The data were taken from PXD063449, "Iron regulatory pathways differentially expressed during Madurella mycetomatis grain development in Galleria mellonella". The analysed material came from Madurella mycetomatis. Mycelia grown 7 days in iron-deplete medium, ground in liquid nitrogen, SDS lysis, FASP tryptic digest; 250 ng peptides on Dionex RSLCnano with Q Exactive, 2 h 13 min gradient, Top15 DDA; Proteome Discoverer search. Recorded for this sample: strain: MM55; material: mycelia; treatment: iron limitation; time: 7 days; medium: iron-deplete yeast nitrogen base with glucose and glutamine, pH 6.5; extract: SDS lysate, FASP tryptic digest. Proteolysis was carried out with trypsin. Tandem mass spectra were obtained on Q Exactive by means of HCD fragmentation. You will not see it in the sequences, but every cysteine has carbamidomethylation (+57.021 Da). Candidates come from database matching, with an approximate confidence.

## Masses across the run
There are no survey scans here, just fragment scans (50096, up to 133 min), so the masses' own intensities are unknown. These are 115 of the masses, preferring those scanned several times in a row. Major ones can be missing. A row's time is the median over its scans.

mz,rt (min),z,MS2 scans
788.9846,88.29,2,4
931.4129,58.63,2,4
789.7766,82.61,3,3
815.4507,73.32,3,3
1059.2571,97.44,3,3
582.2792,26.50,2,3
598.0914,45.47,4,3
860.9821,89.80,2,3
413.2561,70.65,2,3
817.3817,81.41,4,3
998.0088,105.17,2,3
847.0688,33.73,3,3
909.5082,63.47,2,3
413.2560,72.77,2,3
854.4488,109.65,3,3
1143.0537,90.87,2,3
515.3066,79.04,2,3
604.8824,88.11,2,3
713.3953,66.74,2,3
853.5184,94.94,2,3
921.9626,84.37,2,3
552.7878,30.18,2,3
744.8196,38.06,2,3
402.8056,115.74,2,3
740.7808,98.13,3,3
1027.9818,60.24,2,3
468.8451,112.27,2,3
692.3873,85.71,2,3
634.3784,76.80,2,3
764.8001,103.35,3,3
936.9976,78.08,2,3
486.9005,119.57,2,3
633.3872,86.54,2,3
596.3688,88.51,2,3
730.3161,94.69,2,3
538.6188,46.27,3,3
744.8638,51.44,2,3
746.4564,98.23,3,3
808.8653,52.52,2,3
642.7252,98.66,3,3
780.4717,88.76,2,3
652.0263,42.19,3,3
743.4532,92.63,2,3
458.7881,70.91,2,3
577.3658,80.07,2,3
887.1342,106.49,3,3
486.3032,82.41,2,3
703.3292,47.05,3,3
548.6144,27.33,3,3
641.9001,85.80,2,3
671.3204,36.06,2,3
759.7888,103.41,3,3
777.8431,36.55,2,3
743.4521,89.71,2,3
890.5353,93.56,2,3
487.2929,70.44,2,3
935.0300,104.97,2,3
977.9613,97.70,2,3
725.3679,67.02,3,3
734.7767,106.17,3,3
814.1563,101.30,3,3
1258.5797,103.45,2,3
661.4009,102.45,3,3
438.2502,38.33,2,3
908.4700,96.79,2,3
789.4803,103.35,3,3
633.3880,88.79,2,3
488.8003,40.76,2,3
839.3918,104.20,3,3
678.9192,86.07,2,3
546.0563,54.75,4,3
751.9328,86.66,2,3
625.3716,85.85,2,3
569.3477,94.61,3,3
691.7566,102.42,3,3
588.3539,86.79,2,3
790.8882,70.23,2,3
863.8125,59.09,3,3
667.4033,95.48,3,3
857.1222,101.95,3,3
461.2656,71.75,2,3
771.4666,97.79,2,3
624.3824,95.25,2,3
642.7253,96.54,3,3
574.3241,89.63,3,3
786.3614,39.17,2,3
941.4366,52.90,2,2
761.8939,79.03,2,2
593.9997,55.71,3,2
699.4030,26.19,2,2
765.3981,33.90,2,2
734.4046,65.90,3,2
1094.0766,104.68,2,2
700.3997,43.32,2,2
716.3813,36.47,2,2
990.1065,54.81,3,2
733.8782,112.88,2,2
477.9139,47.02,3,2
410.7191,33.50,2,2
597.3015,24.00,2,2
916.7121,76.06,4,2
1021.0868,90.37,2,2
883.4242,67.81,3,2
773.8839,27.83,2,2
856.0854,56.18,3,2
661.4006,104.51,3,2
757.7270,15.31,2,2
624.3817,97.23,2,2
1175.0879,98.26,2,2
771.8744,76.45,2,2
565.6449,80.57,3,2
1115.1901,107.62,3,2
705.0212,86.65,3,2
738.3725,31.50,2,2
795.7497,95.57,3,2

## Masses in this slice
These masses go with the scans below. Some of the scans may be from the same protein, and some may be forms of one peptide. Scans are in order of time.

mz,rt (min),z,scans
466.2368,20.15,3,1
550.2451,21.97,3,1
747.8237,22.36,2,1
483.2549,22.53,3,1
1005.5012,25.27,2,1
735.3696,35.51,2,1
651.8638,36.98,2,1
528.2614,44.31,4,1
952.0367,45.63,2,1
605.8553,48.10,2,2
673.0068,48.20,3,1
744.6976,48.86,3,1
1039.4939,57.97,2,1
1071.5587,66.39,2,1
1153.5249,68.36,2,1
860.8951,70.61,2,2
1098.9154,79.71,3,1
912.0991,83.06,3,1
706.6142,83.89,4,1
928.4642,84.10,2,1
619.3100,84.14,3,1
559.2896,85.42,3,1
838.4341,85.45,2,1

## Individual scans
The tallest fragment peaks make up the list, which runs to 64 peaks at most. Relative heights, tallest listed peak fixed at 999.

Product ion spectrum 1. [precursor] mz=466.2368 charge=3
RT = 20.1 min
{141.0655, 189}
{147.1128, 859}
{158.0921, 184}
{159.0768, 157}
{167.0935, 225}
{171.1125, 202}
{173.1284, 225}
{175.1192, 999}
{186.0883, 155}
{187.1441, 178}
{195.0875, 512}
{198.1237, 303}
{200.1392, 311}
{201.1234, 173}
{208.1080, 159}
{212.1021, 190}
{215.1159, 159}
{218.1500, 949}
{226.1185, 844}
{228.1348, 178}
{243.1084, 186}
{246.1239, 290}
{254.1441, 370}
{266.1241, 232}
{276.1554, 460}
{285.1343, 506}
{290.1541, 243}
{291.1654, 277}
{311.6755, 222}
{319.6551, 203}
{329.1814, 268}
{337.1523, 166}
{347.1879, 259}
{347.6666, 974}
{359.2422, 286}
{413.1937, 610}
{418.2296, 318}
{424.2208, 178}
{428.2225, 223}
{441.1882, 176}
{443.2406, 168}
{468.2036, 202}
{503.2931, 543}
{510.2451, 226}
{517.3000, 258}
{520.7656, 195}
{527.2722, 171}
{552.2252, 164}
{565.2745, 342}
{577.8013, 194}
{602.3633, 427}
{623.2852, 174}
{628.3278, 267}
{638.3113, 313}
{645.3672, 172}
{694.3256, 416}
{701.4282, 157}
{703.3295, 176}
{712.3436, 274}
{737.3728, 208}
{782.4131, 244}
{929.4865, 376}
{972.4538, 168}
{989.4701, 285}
Assignments:
ion	m/z
y1	147.11
y2	218.15
y3	347.19
y4	418.23
y5	517.30
y7	782.41
y8	929.49
y10(2+)	577.80
y11(3+)	428.22
b3	243.11
y2-H2O	200.14
y2-NH3	201.12
y3-H2O	329.18
y6-NH3	628.33
y9-NH3(2+)	520.77
a3	215.12
internal QFH	413.19
internal PQFH	510.25
internal PQFHQV	737.37
Best hit: GGQPQFHQVAEAK [high]

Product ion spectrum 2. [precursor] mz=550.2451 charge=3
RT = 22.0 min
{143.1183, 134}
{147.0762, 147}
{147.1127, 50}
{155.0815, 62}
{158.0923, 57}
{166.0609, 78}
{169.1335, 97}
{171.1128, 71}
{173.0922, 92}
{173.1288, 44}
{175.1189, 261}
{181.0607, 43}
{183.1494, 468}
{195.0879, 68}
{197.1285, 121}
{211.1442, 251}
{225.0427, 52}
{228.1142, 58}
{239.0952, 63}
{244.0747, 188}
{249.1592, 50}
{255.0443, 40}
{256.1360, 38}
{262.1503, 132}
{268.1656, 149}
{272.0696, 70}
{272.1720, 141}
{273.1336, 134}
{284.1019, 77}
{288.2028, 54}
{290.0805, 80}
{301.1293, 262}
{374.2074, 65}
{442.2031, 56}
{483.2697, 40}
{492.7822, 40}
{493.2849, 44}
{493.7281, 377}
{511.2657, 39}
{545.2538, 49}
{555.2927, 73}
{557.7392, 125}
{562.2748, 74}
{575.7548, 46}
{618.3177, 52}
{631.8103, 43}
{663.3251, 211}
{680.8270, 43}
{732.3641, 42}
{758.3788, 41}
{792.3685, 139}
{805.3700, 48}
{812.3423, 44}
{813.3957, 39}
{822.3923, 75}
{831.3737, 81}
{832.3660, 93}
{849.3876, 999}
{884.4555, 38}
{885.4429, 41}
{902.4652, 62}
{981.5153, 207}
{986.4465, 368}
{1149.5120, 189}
Assignments:
ion	m/z
y1	175.12
y2	288.20
y4	562.27
y5	663.33
y6	792.37
y7	849.39
y8	986.45
y8(2+)	493.73
y9	1149.51
b2	290.08
y1-NH3	158.09
y4-NH3	545.25
y7-H2O	831.37
y7-NH3	832.37
b2-H2O	272.07
internal PI-CO	183.15
internal HG	195.09
internal PI	211.14
internal YH-CO	273.13
internal YH	301.13
internal PIY	374.21
internal PIYH	511.27
Best hit: ECPIYHGETNCIR [high]

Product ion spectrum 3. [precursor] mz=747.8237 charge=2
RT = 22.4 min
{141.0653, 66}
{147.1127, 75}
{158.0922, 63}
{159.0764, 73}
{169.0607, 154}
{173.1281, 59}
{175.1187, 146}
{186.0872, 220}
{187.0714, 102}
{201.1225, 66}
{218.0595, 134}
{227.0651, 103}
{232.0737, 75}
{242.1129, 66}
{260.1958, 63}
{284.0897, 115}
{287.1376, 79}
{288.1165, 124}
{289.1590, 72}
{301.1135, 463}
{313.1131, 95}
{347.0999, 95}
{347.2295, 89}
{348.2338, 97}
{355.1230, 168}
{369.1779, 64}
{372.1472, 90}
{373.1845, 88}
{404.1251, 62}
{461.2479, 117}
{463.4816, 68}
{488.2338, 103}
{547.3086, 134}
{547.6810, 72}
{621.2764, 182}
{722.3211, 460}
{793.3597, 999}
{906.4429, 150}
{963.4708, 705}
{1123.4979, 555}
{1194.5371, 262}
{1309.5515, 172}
Assignments:
ion	m/z
y1	175.12
y3	289.16
y5	461.25
y6	621.28
y7	722.32
y8	793.36
y9	906.44
y10	963.47
y11	1123.50
y12	1194.54
y13	1309.55
b2	186.09
b3	301.11
b4	372.15
y4-NH3	373.18
b2-NH3	169.06
b3-NH3	284.09
b4-NH3	355.12
a2	158.09
internal TG-H2O	141.07
internal TG	159.08
internal DA	187.07
internal CG	218.06
internal AC	232.07
internal DAC	347.10
internal DACG	404.13
Best hit: GQDACGIATCATGGR [high]

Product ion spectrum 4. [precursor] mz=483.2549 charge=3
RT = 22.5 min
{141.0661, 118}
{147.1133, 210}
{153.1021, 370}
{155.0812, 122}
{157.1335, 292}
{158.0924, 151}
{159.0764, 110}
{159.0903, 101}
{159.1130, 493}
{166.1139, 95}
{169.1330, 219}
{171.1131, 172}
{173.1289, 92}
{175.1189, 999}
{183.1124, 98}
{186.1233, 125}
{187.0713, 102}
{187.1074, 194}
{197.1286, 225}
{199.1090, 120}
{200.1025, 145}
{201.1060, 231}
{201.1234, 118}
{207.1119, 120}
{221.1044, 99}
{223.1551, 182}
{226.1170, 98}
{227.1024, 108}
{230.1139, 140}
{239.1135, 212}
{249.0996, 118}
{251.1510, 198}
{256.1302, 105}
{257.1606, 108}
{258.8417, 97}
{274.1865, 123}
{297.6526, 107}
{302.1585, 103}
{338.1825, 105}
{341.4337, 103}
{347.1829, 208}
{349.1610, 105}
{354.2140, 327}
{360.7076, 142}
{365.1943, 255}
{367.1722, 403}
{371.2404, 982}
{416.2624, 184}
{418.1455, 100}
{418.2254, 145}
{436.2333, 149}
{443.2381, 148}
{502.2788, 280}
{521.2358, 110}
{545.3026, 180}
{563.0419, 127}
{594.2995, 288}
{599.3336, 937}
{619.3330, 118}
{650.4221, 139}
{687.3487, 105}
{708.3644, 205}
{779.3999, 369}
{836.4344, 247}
Assignments:
ion	m/z
y1	175.12
y2	274.19
y3	371.24
y3(2+)	186.12
y4	502.28
y5	599.33
b2	230.11
b3	367.17
b5	594.30
b5(2+)	297.65
y1-NH3	158.09
y2-NH3	257.16
y3-NH3	354.21
b3-H2O	349.16
internal GT-H2O	141.07
internal PG	155.08
internal GT	159.08
internal PV-CO	169.13
internal TP-CO	171.11
internal PV	197.13
internal TP	199.11
internal HI-CO	223.16
internal HI	251.15
internal PGT	256.13
internal HIN	365.19
Best hit: TQHINPGTPMPVR [high]

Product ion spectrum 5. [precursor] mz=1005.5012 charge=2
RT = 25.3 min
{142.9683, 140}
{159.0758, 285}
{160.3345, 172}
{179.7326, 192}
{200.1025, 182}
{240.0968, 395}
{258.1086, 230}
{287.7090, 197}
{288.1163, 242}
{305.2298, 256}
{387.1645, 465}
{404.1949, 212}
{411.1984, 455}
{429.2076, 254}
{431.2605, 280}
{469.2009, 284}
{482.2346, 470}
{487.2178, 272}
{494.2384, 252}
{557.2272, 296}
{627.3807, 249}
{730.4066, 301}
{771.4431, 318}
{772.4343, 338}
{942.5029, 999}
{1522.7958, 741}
Assignments:
ion	m/z
y4	431.26
y6	627.38
y8	771.44
y10	942.50
y16	1522.80
b2	159.08
b3	288.12
b5	487.22
b5-H2O	469.20
internal QA	200.10
internal EQ-H2O	240.10
internal EQ	258.11
internal PAQN	411.20
internal PAQNA	482.23
Best hit: SAEQAPAQNAVGNSGPVNVAK picked at isotope +1 [fairly high]

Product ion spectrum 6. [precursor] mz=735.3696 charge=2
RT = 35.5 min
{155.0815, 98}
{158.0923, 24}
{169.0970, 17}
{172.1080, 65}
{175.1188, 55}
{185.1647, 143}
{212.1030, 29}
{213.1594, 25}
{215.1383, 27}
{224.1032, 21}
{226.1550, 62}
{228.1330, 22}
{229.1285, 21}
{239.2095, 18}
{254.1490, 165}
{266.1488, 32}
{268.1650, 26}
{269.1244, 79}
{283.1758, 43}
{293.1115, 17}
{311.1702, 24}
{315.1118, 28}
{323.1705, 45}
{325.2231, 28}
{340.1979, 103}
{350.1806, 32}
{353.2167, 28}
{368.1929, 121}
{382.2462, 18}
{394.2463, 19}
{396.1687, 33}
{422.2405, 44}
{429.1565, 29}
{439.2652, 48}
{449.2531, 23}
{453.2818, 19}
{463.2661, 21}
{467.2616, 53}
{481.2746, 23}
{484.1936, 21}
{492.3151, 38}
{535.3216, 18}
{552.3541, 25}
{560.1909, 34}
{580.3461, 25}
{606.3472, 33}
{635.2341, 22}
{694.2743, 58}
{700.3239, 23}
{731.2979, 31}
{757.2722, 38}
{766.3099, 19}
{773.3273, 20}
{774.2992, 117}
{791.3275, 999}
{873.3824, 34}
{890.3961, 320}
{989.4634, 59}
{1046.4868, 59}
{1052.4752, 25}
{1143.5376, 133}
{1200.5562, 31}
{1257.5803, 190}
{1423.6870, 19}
Assignments:
ion	m/z
y10	1143.54
y11	1200.56
y12	1257.58
b2	213.16
a2	185.16
Best hit: LVGGVTNEGEHTRT [low]

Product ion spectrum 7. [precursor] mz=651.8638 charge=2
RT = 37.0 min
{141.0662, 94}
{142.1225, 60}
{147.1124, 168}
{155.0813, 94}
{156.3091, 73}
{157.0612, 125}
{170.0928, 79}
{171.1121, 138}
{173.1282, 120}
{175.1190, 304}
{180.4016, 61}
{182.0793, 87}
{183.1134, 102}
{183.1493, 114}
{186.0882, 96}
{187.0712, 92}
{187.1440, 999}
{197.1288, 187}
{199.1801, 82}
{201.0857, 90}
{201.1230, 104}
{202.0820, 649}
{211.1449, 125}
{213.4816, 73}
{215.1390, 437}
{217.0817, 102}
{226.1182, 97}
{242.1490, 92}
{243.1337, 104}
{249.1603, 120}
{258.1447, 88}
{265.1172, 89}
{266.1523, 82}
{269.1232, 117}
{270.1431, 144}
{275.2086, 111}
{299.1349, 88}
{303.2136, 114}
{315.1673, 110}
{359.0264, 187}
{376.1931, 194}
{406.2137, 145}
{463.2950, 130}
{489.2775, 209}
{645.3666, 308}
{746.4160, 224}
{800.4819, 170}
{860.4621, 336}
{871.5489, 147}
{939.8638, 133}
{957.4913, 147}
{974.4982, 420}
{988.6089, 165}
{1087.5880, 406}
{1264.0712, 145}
Assignments:
ion	m/z
y1	175.12
y3	376.19
y4	489.28
y6	645.37
y7	746.42
y8	860.46
y9	974.50
y10	1087.59
b2	215.14
b2-H2O	197.13
a2	187.14
internal LS-CO	173.13
internal LS-H2O	183.11
internal LS	201.12
internal SN	202.08
internal TGV	258.14
internal LSN	315.17
Best hit: TLLNNTGVLSNR picked at isotope +1 [high]

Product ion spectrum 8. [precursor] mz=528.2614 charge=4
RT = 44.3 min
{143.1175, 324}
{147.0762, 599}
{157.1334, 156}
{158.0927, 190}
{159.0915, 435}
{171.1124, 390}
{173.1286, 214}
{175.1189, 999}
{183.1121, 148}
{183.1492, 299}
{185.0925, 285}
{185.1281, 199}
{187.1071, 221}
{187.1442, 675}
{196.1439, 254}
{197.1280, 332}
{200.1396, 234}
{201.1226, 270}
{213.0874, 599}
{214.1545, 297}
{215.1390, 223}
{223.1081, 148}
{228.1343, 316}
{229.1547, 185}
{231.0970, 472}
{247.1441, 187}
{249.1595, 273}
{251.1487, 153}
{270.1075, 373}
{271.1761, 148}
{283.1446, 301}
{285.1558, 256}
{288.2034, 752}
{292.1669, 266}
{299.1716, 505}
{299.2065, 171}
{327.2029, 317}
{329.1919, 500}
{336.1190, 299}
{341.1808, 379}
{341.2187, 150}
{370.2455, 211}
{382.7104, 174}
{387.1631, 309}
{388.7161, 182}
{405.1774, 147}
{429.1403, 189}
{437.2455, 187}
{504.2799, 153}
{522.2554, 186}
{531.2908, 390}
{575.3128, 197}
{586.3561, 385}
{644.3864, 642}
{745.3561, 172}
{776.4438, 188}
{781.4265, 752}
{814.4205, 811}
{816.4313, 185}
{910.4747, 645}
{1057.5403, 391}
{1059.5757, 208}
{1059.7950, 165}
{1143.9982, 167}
Assignments:
ion	m/z
y1	175.12
y2	288.20
y4	531.29
y6	781.43
y7	910.47
y8	1057.54
y12(2+)	745.36
b2	292.17
b4	522.26
y1-NH3	158.09
y2-NH3	271.18
y6-NH3(2+)	382.71
internal PDG	270.11
internal DGY	336.12
Best hit: YKTEVPDGYFEHLNEIR [high]

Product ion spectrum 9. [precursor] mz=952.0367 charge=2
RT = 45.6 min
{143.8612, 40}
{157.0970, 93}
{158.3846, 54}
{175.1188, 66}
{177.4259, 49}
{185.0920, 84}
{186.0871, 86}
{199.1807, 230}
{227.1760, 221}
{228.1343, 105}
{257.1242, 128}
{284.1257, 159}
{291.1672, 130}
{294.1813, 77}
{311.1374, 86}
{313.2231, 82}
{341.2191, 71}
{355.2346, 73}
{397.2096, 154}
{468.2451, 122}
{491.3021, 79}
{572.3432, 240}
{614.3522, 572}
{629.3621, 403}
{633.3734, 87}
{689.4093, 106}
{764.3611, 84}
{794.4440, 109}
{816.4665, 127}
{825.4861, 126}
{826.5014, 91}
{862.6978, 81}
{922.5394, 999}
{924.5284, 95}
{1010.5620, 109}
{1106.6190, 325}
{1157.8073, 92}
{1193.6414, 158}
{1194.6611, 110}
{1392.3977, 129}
Assignments:
ion	m/z
y3	291.17
y6	572.34
y7	629.36
y9	825.49
y10	922.54
y12	1106.62
b2	227.18
a2	199.18
internal VG	157.10
internal SP	185.09
internal GQ	186.09
internal VGA	228.13
internal AGQ	257.12
internal PPV	294.18
internal IVGA	341.22
Best hit: IIVGAGQASPSPPVGPALGSK [fairly high]

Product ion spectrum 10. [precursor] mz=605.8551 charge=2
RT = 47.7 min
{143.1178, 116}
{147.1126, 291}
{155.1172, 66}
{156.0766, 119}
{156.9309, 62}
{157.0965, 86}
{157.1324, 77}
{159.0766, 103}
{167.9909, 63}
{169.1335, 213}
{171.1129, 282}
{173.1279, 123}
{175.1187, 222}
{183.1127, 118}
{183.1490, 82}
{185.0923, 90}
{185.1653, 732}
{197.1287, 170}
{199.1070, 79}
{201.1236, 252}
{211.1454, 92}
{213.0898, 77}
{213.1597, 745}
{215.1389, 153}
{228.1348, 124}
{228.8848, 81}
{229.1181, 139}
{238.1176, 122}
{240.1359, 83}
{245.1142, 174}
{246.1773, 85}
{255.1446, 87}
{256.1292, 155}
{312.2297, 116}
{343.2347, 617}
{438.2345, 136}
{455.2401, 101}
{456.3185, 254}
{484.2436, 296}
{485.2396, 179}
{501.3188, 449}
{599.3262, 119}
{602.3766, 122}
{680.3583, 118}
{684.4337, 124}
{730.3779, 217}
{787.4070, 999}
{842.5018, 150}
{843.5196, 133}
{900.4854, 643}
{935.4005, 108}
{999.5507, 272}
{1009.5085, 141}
Assignments:
ion	m/z
y1	147.11
y2	246.18
y3	343.23
y4	456.32
y6	684.43
y8	842.50
b2	171.11
b5-H2O	438.23
a2	143.12
Best hit: LGTPSALDIPVK [high]

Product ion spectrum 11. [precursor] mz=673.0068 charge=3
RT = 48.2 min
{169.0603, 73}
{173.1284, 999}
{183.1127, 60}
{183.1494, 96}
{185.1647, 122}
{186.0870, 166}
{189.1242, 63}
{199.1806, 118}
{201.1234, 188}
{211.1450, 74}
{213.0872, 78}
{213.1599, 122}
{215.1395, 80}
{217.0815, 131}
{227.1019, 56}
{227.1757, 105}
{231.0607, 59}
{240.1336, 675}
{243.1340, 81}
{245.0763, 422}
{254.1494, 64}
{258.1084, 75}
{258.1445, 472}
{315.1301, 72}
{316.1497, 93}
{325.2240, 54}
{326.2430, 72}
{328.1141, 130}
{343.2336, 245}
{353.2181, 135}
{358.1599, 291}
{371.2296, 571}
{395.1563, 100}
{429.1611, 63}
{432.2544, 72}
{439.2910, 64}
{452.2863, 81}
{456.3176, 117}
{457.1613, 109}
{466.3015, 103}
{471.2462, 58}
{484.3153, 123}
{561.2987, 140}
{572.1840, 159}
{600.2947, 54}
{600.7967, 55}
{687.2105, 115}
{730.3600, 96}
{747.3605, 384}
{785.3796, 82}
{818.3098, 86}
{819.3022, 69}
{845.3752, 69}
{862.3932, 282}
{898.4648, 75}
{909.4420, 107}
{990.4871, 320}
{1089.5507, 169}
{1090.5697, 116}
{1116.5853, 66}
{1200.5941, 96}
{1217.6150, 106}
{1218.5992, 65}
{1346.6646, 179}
Assignments:
ion	m/z
y3	432.25
y4	561.30
y6	747.36
y7	862.39
y8	990.49
y9	1089.55
y10	1217.62
y11	1346.66
y12(2+)	730.36
b2	201.12
b3	316.15
y2-H2O	258.14
y7-NH3	845.38
y10-NH3	1200.59
y10-H2O(2+)	600.29
y10-NH3(2+)	600.80
b2-H2O	183.11
a2	173.13
internal IDE	358.16
internal IDEL	471.25
Best hit: SIDELIEQVKDGEEREK [high]

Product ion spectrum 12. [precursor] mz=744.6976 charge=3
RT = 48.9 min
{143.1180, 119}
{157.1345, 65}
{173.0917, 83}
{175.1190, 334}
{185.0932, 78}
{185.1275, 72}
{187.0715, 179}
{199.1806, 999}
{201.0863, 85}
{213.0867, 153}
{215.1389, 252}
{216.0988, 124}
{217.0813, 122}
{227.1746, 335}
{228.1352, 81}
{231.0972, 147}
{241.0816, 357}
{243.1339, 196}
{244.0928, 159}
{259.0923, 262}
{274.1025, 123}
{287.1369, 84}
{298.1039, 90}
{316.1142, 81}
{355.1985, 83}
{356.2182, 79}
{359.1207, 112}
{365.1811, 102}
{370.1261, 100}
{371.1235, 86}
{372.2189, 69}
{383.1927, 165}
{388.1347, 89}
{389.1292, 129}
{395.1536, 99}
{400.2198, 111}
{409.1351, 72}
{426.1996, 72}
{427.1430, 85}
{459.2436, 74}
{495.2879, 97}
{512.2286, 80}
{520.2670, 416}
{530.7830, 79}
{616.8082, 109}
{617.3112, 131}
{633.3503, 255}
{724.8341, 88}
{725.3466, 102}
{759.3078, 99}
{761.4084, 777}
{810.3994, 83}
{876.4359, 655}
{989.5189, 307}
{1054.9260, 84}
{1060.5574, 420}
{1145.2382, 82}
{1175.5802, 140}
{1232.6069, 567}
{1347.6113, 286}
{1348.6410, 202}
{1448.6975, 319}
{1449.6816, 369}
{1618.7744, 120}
Assignments:
ion	m/z
y1	175.12
y4	520.27
y5	633.35
y6	761.41
y7	876.44
y8	989.52
y9	1060.56
y9(2+)	530.78
y10	1175.58
y11	1232.61
y11(2+)	616.81
y15	1618.77
b2	227.17
b3	356.22
a2	199.18
internal AL-CO	157.13
internal AL	185.13
internal EG	187.07
internal LT	215.14
internal DQ-CO	216.10
internal TD	217.08
internal EE-CO	231.10
internal EE-H2O	241.08
internal IE	243.13
internal DQ	244.09
internal EE	259.09
internal TDG	274.10
internal EEG-H2O	298.10
internal EEG	316.11
internal DGDA	359.12
internal EEE-H2O	370.13
internal EEE	388.13
internal TDGD	389.13
y11(2+) M+1	617.31
Best hit: IIEEEGLTDGDALDQLGCKR [high]

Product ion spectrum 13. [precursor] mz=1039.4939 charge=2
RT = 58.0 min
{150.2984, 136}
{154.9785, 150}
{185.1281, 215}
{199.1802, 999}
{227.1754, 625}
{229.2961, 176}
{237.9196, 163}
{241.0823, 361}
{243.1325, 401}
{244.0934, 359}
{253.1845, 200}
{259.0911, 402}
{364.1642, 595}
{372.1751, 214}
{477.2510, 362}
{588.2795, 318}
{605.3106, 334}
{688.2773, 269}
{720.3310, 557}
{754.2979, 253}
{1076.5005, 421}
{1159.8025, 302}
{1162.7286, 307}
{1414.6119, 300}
Assignments:
ion	m/z
y3	364.16
y4	477.25
y5	605.31
y6	720.33
y10	1076.50
b2	227.18
y5-NH3	588.28
a2	199.18
internal AL	185.13
internal EE-H2O	241.08
internal IE	243.13
internal DQ	244.09
internal EE	259.09
internal IEE	372.18
Best hit: IIEEEGLTDGDALDQLGCK picked at isotope +2 [fairly high]

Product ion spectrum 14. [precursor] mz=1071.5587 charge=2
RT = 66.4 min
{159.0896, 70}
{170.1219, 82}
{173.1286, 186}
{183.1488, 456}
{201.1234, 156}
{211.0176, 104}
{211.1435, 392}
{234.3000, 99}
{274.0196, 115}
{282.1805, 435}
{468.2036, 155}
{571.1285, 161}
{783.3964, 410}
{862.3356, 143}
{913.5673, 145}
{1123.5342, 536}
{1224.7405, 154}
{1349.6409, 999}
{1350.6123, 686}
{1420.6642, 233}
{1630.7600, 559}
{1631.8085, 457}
Assignments:
ion	m/z
y7	783.40
y10	1123.53
y12	1349.64
y13	1420.66
b2	201.12
a2	173.13
internal PLA	282.18
Best hit: SITPIPLAPEPQDFASTTTR [fairly high]

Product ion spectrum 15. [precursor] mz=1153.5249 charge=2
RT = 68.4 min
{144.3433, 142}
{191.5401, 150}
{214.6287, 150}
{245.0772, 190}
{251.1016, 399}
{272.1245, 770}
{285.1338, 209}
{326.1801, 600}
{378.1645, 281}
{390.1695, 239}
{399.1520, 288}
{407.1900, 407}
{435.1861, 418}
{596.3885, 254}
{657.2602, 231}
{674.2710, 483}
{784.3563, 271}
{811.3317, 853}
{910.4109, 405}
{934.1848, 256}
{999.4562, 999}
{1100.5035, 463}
Assignments: no ion series assigned
Best hit: unassigned

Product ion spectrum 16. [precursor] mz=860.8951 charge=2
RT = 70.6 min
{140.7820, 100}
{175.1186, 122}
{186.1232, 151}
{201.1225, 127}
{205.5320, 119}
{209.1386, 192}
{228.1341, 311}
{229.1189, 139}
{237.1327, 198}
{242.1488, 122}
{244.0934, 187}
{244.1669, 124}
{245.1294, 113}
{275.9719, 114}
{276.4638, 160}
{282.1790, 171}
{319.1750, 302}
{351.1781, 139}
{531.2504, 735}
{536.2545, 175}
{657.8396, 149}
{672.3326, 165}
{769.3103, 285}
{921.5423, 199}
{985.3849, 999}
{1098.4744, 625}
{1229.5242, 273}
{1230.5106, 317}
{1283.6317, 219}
Assignments:
ion	m/z
b2	237.13
b3	351.18
b7	769.31
b9	985.38
b10	1098.47
b11	1229.52
a2	209.14
Best hit: HVNTDSDSELMLNVF [fairly high]

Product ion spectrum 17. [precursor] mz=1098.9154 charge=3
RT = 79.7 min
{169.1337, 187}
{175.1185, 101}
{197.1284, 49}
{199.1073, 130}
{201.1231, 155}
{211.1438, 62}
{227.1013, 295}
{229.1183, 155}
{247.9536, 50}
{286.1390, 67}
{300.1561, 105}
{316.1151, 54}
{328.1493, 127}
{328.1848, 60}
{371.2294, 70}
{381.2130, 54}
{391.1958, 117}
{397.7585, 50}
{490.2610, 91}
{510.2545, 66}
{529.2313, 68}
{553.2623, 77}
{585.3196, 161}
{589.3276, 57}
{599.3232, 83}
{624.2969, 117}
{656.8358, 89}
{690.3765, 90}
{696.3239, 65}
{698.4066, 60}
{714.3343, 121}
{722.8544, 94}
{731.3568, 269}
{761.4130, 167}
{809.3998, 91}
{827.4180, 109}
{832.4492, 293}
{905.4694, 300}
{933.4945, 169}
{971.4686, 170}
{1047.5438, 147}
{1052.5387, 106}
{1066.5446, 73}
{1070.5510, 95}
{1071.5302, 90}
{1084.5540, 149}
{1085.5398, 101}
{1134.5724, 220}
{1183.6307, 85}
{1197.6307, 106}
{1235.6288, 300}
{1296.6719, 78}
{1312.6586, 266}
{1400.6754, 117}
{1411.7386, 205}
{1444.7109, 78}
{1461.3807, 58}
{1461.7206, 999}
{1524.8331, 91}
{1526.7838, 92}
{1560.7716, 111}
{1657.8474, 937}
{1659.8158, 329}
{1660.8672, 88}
Assignments:
ion	m/z
y1	175.12
y3	391.20
y4	490.26
y5	589.33
y6	690.38
y7	761.41
y7(2+)	381.21
y8	832.45
y9	933.49
y10	1047.54
y11	1134.57
y12	1235.63
y14	1461.72
y14(2+)	731.36
y15	1560.77
y16	1657.85
b2	229.12
b7	714.33
b8	827.42
b10	1084.55
b11	1197.63
b11(2+)	599.32
b12	1312.66
b12(2+)	656.84
b13	1411.74
b14	1524.83
y14-NH3	1444.71
y14-NH3(2+)	722.85
b5-H2O	510.25
b7-H2O	696.32
b8-H2O	809.40
b10-H2O	1066.54
a2	201.12
internal PV-CO	169.13
internal PV	197.13
internal PE-CO	199.11
internal IP	211.14
internal PE	227.10
internal LGE	300.16
internal GEE	316.12
internal PET	328.15
internal LDV	328.18
internal IKE	371.23
Best hit: EVLGEEGIKELDVIIPVPETSNTAATVVSER [high]

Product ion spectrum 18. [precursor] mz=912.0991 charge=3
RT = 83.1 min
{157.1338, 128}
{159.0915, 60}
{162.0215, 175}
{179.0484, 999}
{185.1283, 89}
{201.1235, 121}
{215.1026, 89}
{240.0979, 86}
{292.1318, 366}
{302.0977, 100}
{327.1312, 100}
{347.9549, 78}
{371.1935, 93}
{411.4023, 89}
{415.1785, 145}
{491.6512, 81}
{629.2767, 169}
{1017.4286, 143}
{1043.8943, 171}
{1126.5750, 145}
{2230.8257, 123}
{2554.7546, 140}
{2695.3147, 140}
Assignments: no ion series assigned
Best hit: no confident match

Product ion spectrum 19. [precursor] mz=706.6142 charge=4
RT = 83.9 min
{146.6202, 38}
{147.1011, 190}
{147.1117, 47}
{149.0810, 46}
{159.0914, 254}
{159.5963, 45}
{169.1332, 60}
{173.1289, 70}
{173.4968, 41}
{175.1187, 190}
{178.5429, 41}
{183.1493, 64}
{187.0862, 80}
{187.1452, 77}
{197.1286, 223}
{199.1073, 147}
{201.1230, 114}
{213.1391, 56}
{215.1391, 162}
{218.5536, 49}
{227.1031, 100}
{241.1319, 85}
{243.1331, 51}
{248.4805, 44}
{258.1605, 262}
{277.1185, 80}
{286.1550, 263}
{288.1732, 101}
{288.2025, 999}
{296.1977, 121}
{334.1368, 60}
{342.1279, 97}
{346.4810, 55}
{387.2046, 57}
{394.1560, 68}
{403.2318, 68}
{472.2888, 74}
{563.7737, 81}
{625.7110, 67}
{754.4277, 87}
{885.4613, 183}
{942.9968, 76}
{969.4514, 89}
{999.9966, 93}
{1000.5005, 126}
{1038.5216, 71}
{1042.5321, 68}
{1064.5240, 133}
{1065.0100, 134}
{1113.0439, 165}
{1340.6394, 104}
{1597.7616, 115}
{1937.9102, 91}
Assignments:
ion	m/z
y1	175.12
y2	288.20
y3	403.23
y6	754.43
y7	885.46
y8	1000.50
y17(2+)	1000.00
y18(2+)	1064.52
y19(2+)	1113.04
b2	215.14
b2-H2O	197.13
b3-H2O	296.20
a2	187.15
internal TV-CO	173.13
internal PE-CO	199.11
internal TV	201.12
internal PE	227.10
internal LE	243.13
internal VW-CO	258.16
internal VW	286.16
internal PED	342.13
internal TVW	387.20
W immonium	159.09
Best hit: ITVWVPEDSALDRLEVDMTHLDIR [fairly high]

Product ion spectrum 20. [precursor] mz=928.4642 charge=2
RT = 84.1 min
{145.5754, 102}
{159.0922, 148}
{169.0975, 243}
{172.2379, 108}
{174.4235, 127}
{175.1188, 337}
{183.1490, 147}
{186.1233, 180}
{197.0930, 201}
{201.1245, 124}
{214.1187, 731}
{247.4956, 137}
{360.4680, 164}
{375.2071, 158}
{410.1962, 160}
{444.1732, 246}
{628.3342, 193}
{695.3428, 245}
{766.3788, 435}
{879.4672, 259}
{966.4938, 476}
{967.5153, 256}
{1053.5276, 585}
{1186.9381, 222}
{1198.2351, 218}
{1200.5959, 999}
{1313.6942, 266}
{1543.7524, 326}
Assignments:
ion	m/z
y1	175.12
y5	695.34
y6	766.38
y7	879.47
y8	966.49
y9	1053.53
y10	1200.60
y11	1313.69
y13	1543.75
b2	214.12
b2-NH3	197.09
b4-H2O	410.20
a2	186.12
internal SL	201.12
internal NVDD	444.17
Best hit: VNVDDIFSSLAQTYQR [high]

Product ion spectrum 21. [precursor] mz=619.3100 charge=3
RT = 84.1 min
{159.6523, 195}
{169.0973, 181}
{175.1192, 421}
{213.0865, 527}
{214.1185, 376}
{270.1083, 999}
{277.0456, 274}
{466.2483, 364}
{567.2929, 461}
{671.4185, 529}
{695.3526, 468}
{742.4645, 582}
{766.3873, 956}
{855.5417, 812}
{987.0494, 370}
Same neutral mass as scan 20, in a different charge state and at about the same time. Shared peaks include scan 20's b2, y1, y5 and y6.
Assignments:
ion	m/z
y1	175.12
y3	466.25
y4	567.29
y5	695.35
y6	766.39
b2	214.12
Best hit: VNVDDIFSSLAQTYQR [fairly high]

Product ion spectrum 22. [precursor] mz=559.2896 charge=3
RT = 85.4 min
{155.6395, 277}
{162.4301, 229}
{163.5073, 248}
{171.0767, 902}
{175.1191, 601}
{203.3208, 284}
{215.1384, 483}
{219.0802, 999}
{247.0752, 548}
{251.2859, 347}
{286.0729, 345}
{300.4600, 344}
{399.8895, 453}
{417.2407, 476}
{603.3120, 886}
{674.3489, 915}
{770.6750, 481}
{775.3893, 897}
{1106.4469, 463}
Assignments:
ion	m/z
y1	175.12
y3	417.24
y5	603.31
y6	674.35
y7	775.39
b2	247.08
a2	219.08
internal LT	215.14
Best hit: DMIVSELLTAGEIER [fairly high]

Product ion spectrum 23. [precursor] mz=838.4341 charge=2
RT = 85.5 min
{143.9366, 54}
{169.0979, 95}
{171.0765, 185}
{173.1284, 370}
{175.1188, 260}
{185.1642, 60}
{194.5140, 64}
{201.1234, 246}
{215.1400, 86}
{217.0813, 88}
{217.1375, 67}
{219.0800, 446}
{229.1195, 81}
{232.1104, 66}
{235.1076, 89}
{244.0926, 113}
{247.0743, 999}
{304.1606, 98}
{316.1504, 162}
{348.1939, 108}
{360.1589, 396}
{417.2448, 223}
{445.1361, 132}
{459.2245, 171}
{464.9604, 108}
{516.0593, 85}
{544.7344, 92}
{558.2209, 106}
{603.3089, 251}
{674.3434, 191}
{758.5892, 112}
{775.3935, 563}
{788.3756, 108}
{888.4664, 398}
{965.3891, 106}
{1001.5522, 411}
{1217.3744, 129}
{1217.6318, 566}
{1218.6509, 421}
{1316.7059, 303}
Same neutral mass as scan 22, at another charge and at about the same time. Recurring here: that scan's b2, y1, y3, y5, y6 and y7.
Assignments:
ion	m/z
y1	175.12
y2	304.16
y3	417.24
y5	603.31
y6	674.34
y7	775.39
y8	888.47
y9	1001.55
y11	1217.63
y12	1316.71
b2	247.07
b3	360.16
b4	459.22
b7	788.38
a2	219.08
internal LT	215.14
internal SE	217.08
internal VSE	316.15
Best hit: DMIVSELLTAGEIER [high]

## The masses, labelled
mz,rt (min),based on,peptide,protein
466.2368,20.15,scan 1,GGQPQFHQVAEAK,Amidophosphoribosyltransferase (A0A175W0Z7)
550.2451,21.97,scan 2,ECPIYHGETNCIR,Cytosine deaminase (A0A175VRJ4)
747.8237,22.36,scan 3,GQDACGIATCATGGR,Amidophosphoribosyltransferase (A0A175W0Z7)
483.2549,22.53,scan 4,TQHINPGTPMPVR,Large ribosomal subunit protein uL11m (A0A175WEU9)
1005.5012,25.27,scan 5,SAEQAPAQNAVGNSGPVNVAK picked at isotope +1,Amidophosphoribosyltransferase (A0A175W0Z7)
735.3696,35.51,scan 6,LVGGVTNEGEHTRT (uncertain),"Uncharacterized protein (A0A175VUZ5), if the peptide is right"
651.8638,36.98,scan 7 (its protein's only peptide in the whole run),TLLNNTGVLSNR picked at isotope +1,non-specific serine/threonine protein kinase (A0A175VPQ1) (rests on one peptide)
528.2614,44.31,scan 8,YKTEVPDGYFEHLNEIR,Amidophosphoribosyltransferase (A0A175W0Z7)
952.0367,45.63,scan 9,IIVGAGQASPSPPVGPALGSK,Large ribosomal subunit protein uL11m (A0A175WEU9)
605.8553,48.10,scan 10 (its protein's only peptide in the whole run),LGTPSALDIPVK,non-specific serine/threonine protein kinase (A0A175VPQ1) (rests on one peptide)
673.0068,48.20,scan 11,SIDELIEQVKDGEEREK,Cytosine deaminase (A0A175VRJ4)
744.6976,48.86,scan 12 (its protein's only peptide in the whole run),IIEEEGLTDGDALDQLGCKR,"DNA-directed RNA polymerases I, II, and III subunit RPABC5 (A0A175WC11) (rests on one peptide)"
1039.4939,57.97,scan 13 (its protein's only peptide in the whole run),IIEEEGLTDGDALDQLGCK picked at isotope +2,"DNA-directed RNA polymerases I, II, and III subunit RPABC5 (A0A175WC11) (rests on one peptide)"
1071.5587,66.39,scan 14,SITPIPLAPEPQDFASTTTR,Pumilio y domain family member 4 (A0A175VT76)
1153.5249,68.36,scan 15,not assigned,-
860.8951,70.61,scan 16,HVNTDSDSELMLNVF,Amidophosphoribosyltransferase (A0A175W0Z7)
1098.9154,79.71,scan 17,EVLGEEGIKELDVIIPVPETSNTAATVVSER,Amidophosphoribosyltransferase (A0A175W0Z7)
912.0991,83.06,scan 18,not assigned,-
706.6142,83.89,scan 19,ITVWVPEDSALDRLEVDMTHLDIR,Uncharacterized protein (A0A175VUZ5)
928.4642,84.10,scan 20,VNVDDIFSSLAQTYQR,Amidophosphoribosyltransferase (A0A175W0Z7)
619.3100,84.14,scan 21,VNVDDIFSSLAQTYQR,Amidophosphoribosyltransferase (A0A175W0Z7)
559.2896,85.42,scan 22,DMIVSELLTAGEIER,Pumilio y domain family member 4 (A0A175VT76)
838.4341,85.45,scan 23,DMIVSELLTAGEIER,Pumilio y domain family member 4 (A0A175VT76)

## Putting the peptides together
- Scans 1, 3, 5, 8, 16, 17, 20 and 21: 7 peptides of Amidophosphoribosyltransferase (MMYC01_208106, A0A175W0Z7). These scans cover residues 32-46, 127-141, 153-168, 243-255, 296-326, 478-494 and 500-520 of its 563 residues.
- Scans 2 and 11: 2 peptides of Cytosine deaminase (MMYC01_208282, A0A175VRJ4). These scans cover residues 65-77 and 172-188 of its 208 residues.
- Scans 4 and 9: 2 peptides of Large ribosomal subunit protein uL11m (MMYC01_200914, A0A175WEU9). These scans cover residues 17-37 and 52-64 of its 157 residues.
- Scans 7 and 10: 2 peptides of non-specific serine/threonine protein kinase (MMYC01_210358, A0A175VPQ1). These scans cover residues 61-72 and 345-356 of its 658 residues.
- Scans 12 and 13: 2 peptides of DNA-directed RNA polymerases I, II, and III subunit RPABC5 (MMYC01_202902, A0A175WC11). These scans cover residues 34-53 of its 92 residues.
- Scans 14, 22 and 23: 2 peptides of Pumilio y domain family member 4 (MMYC01_209655, A0A175VT76). These scans cover residues 47-66 and 844-858 of its 1016 residues.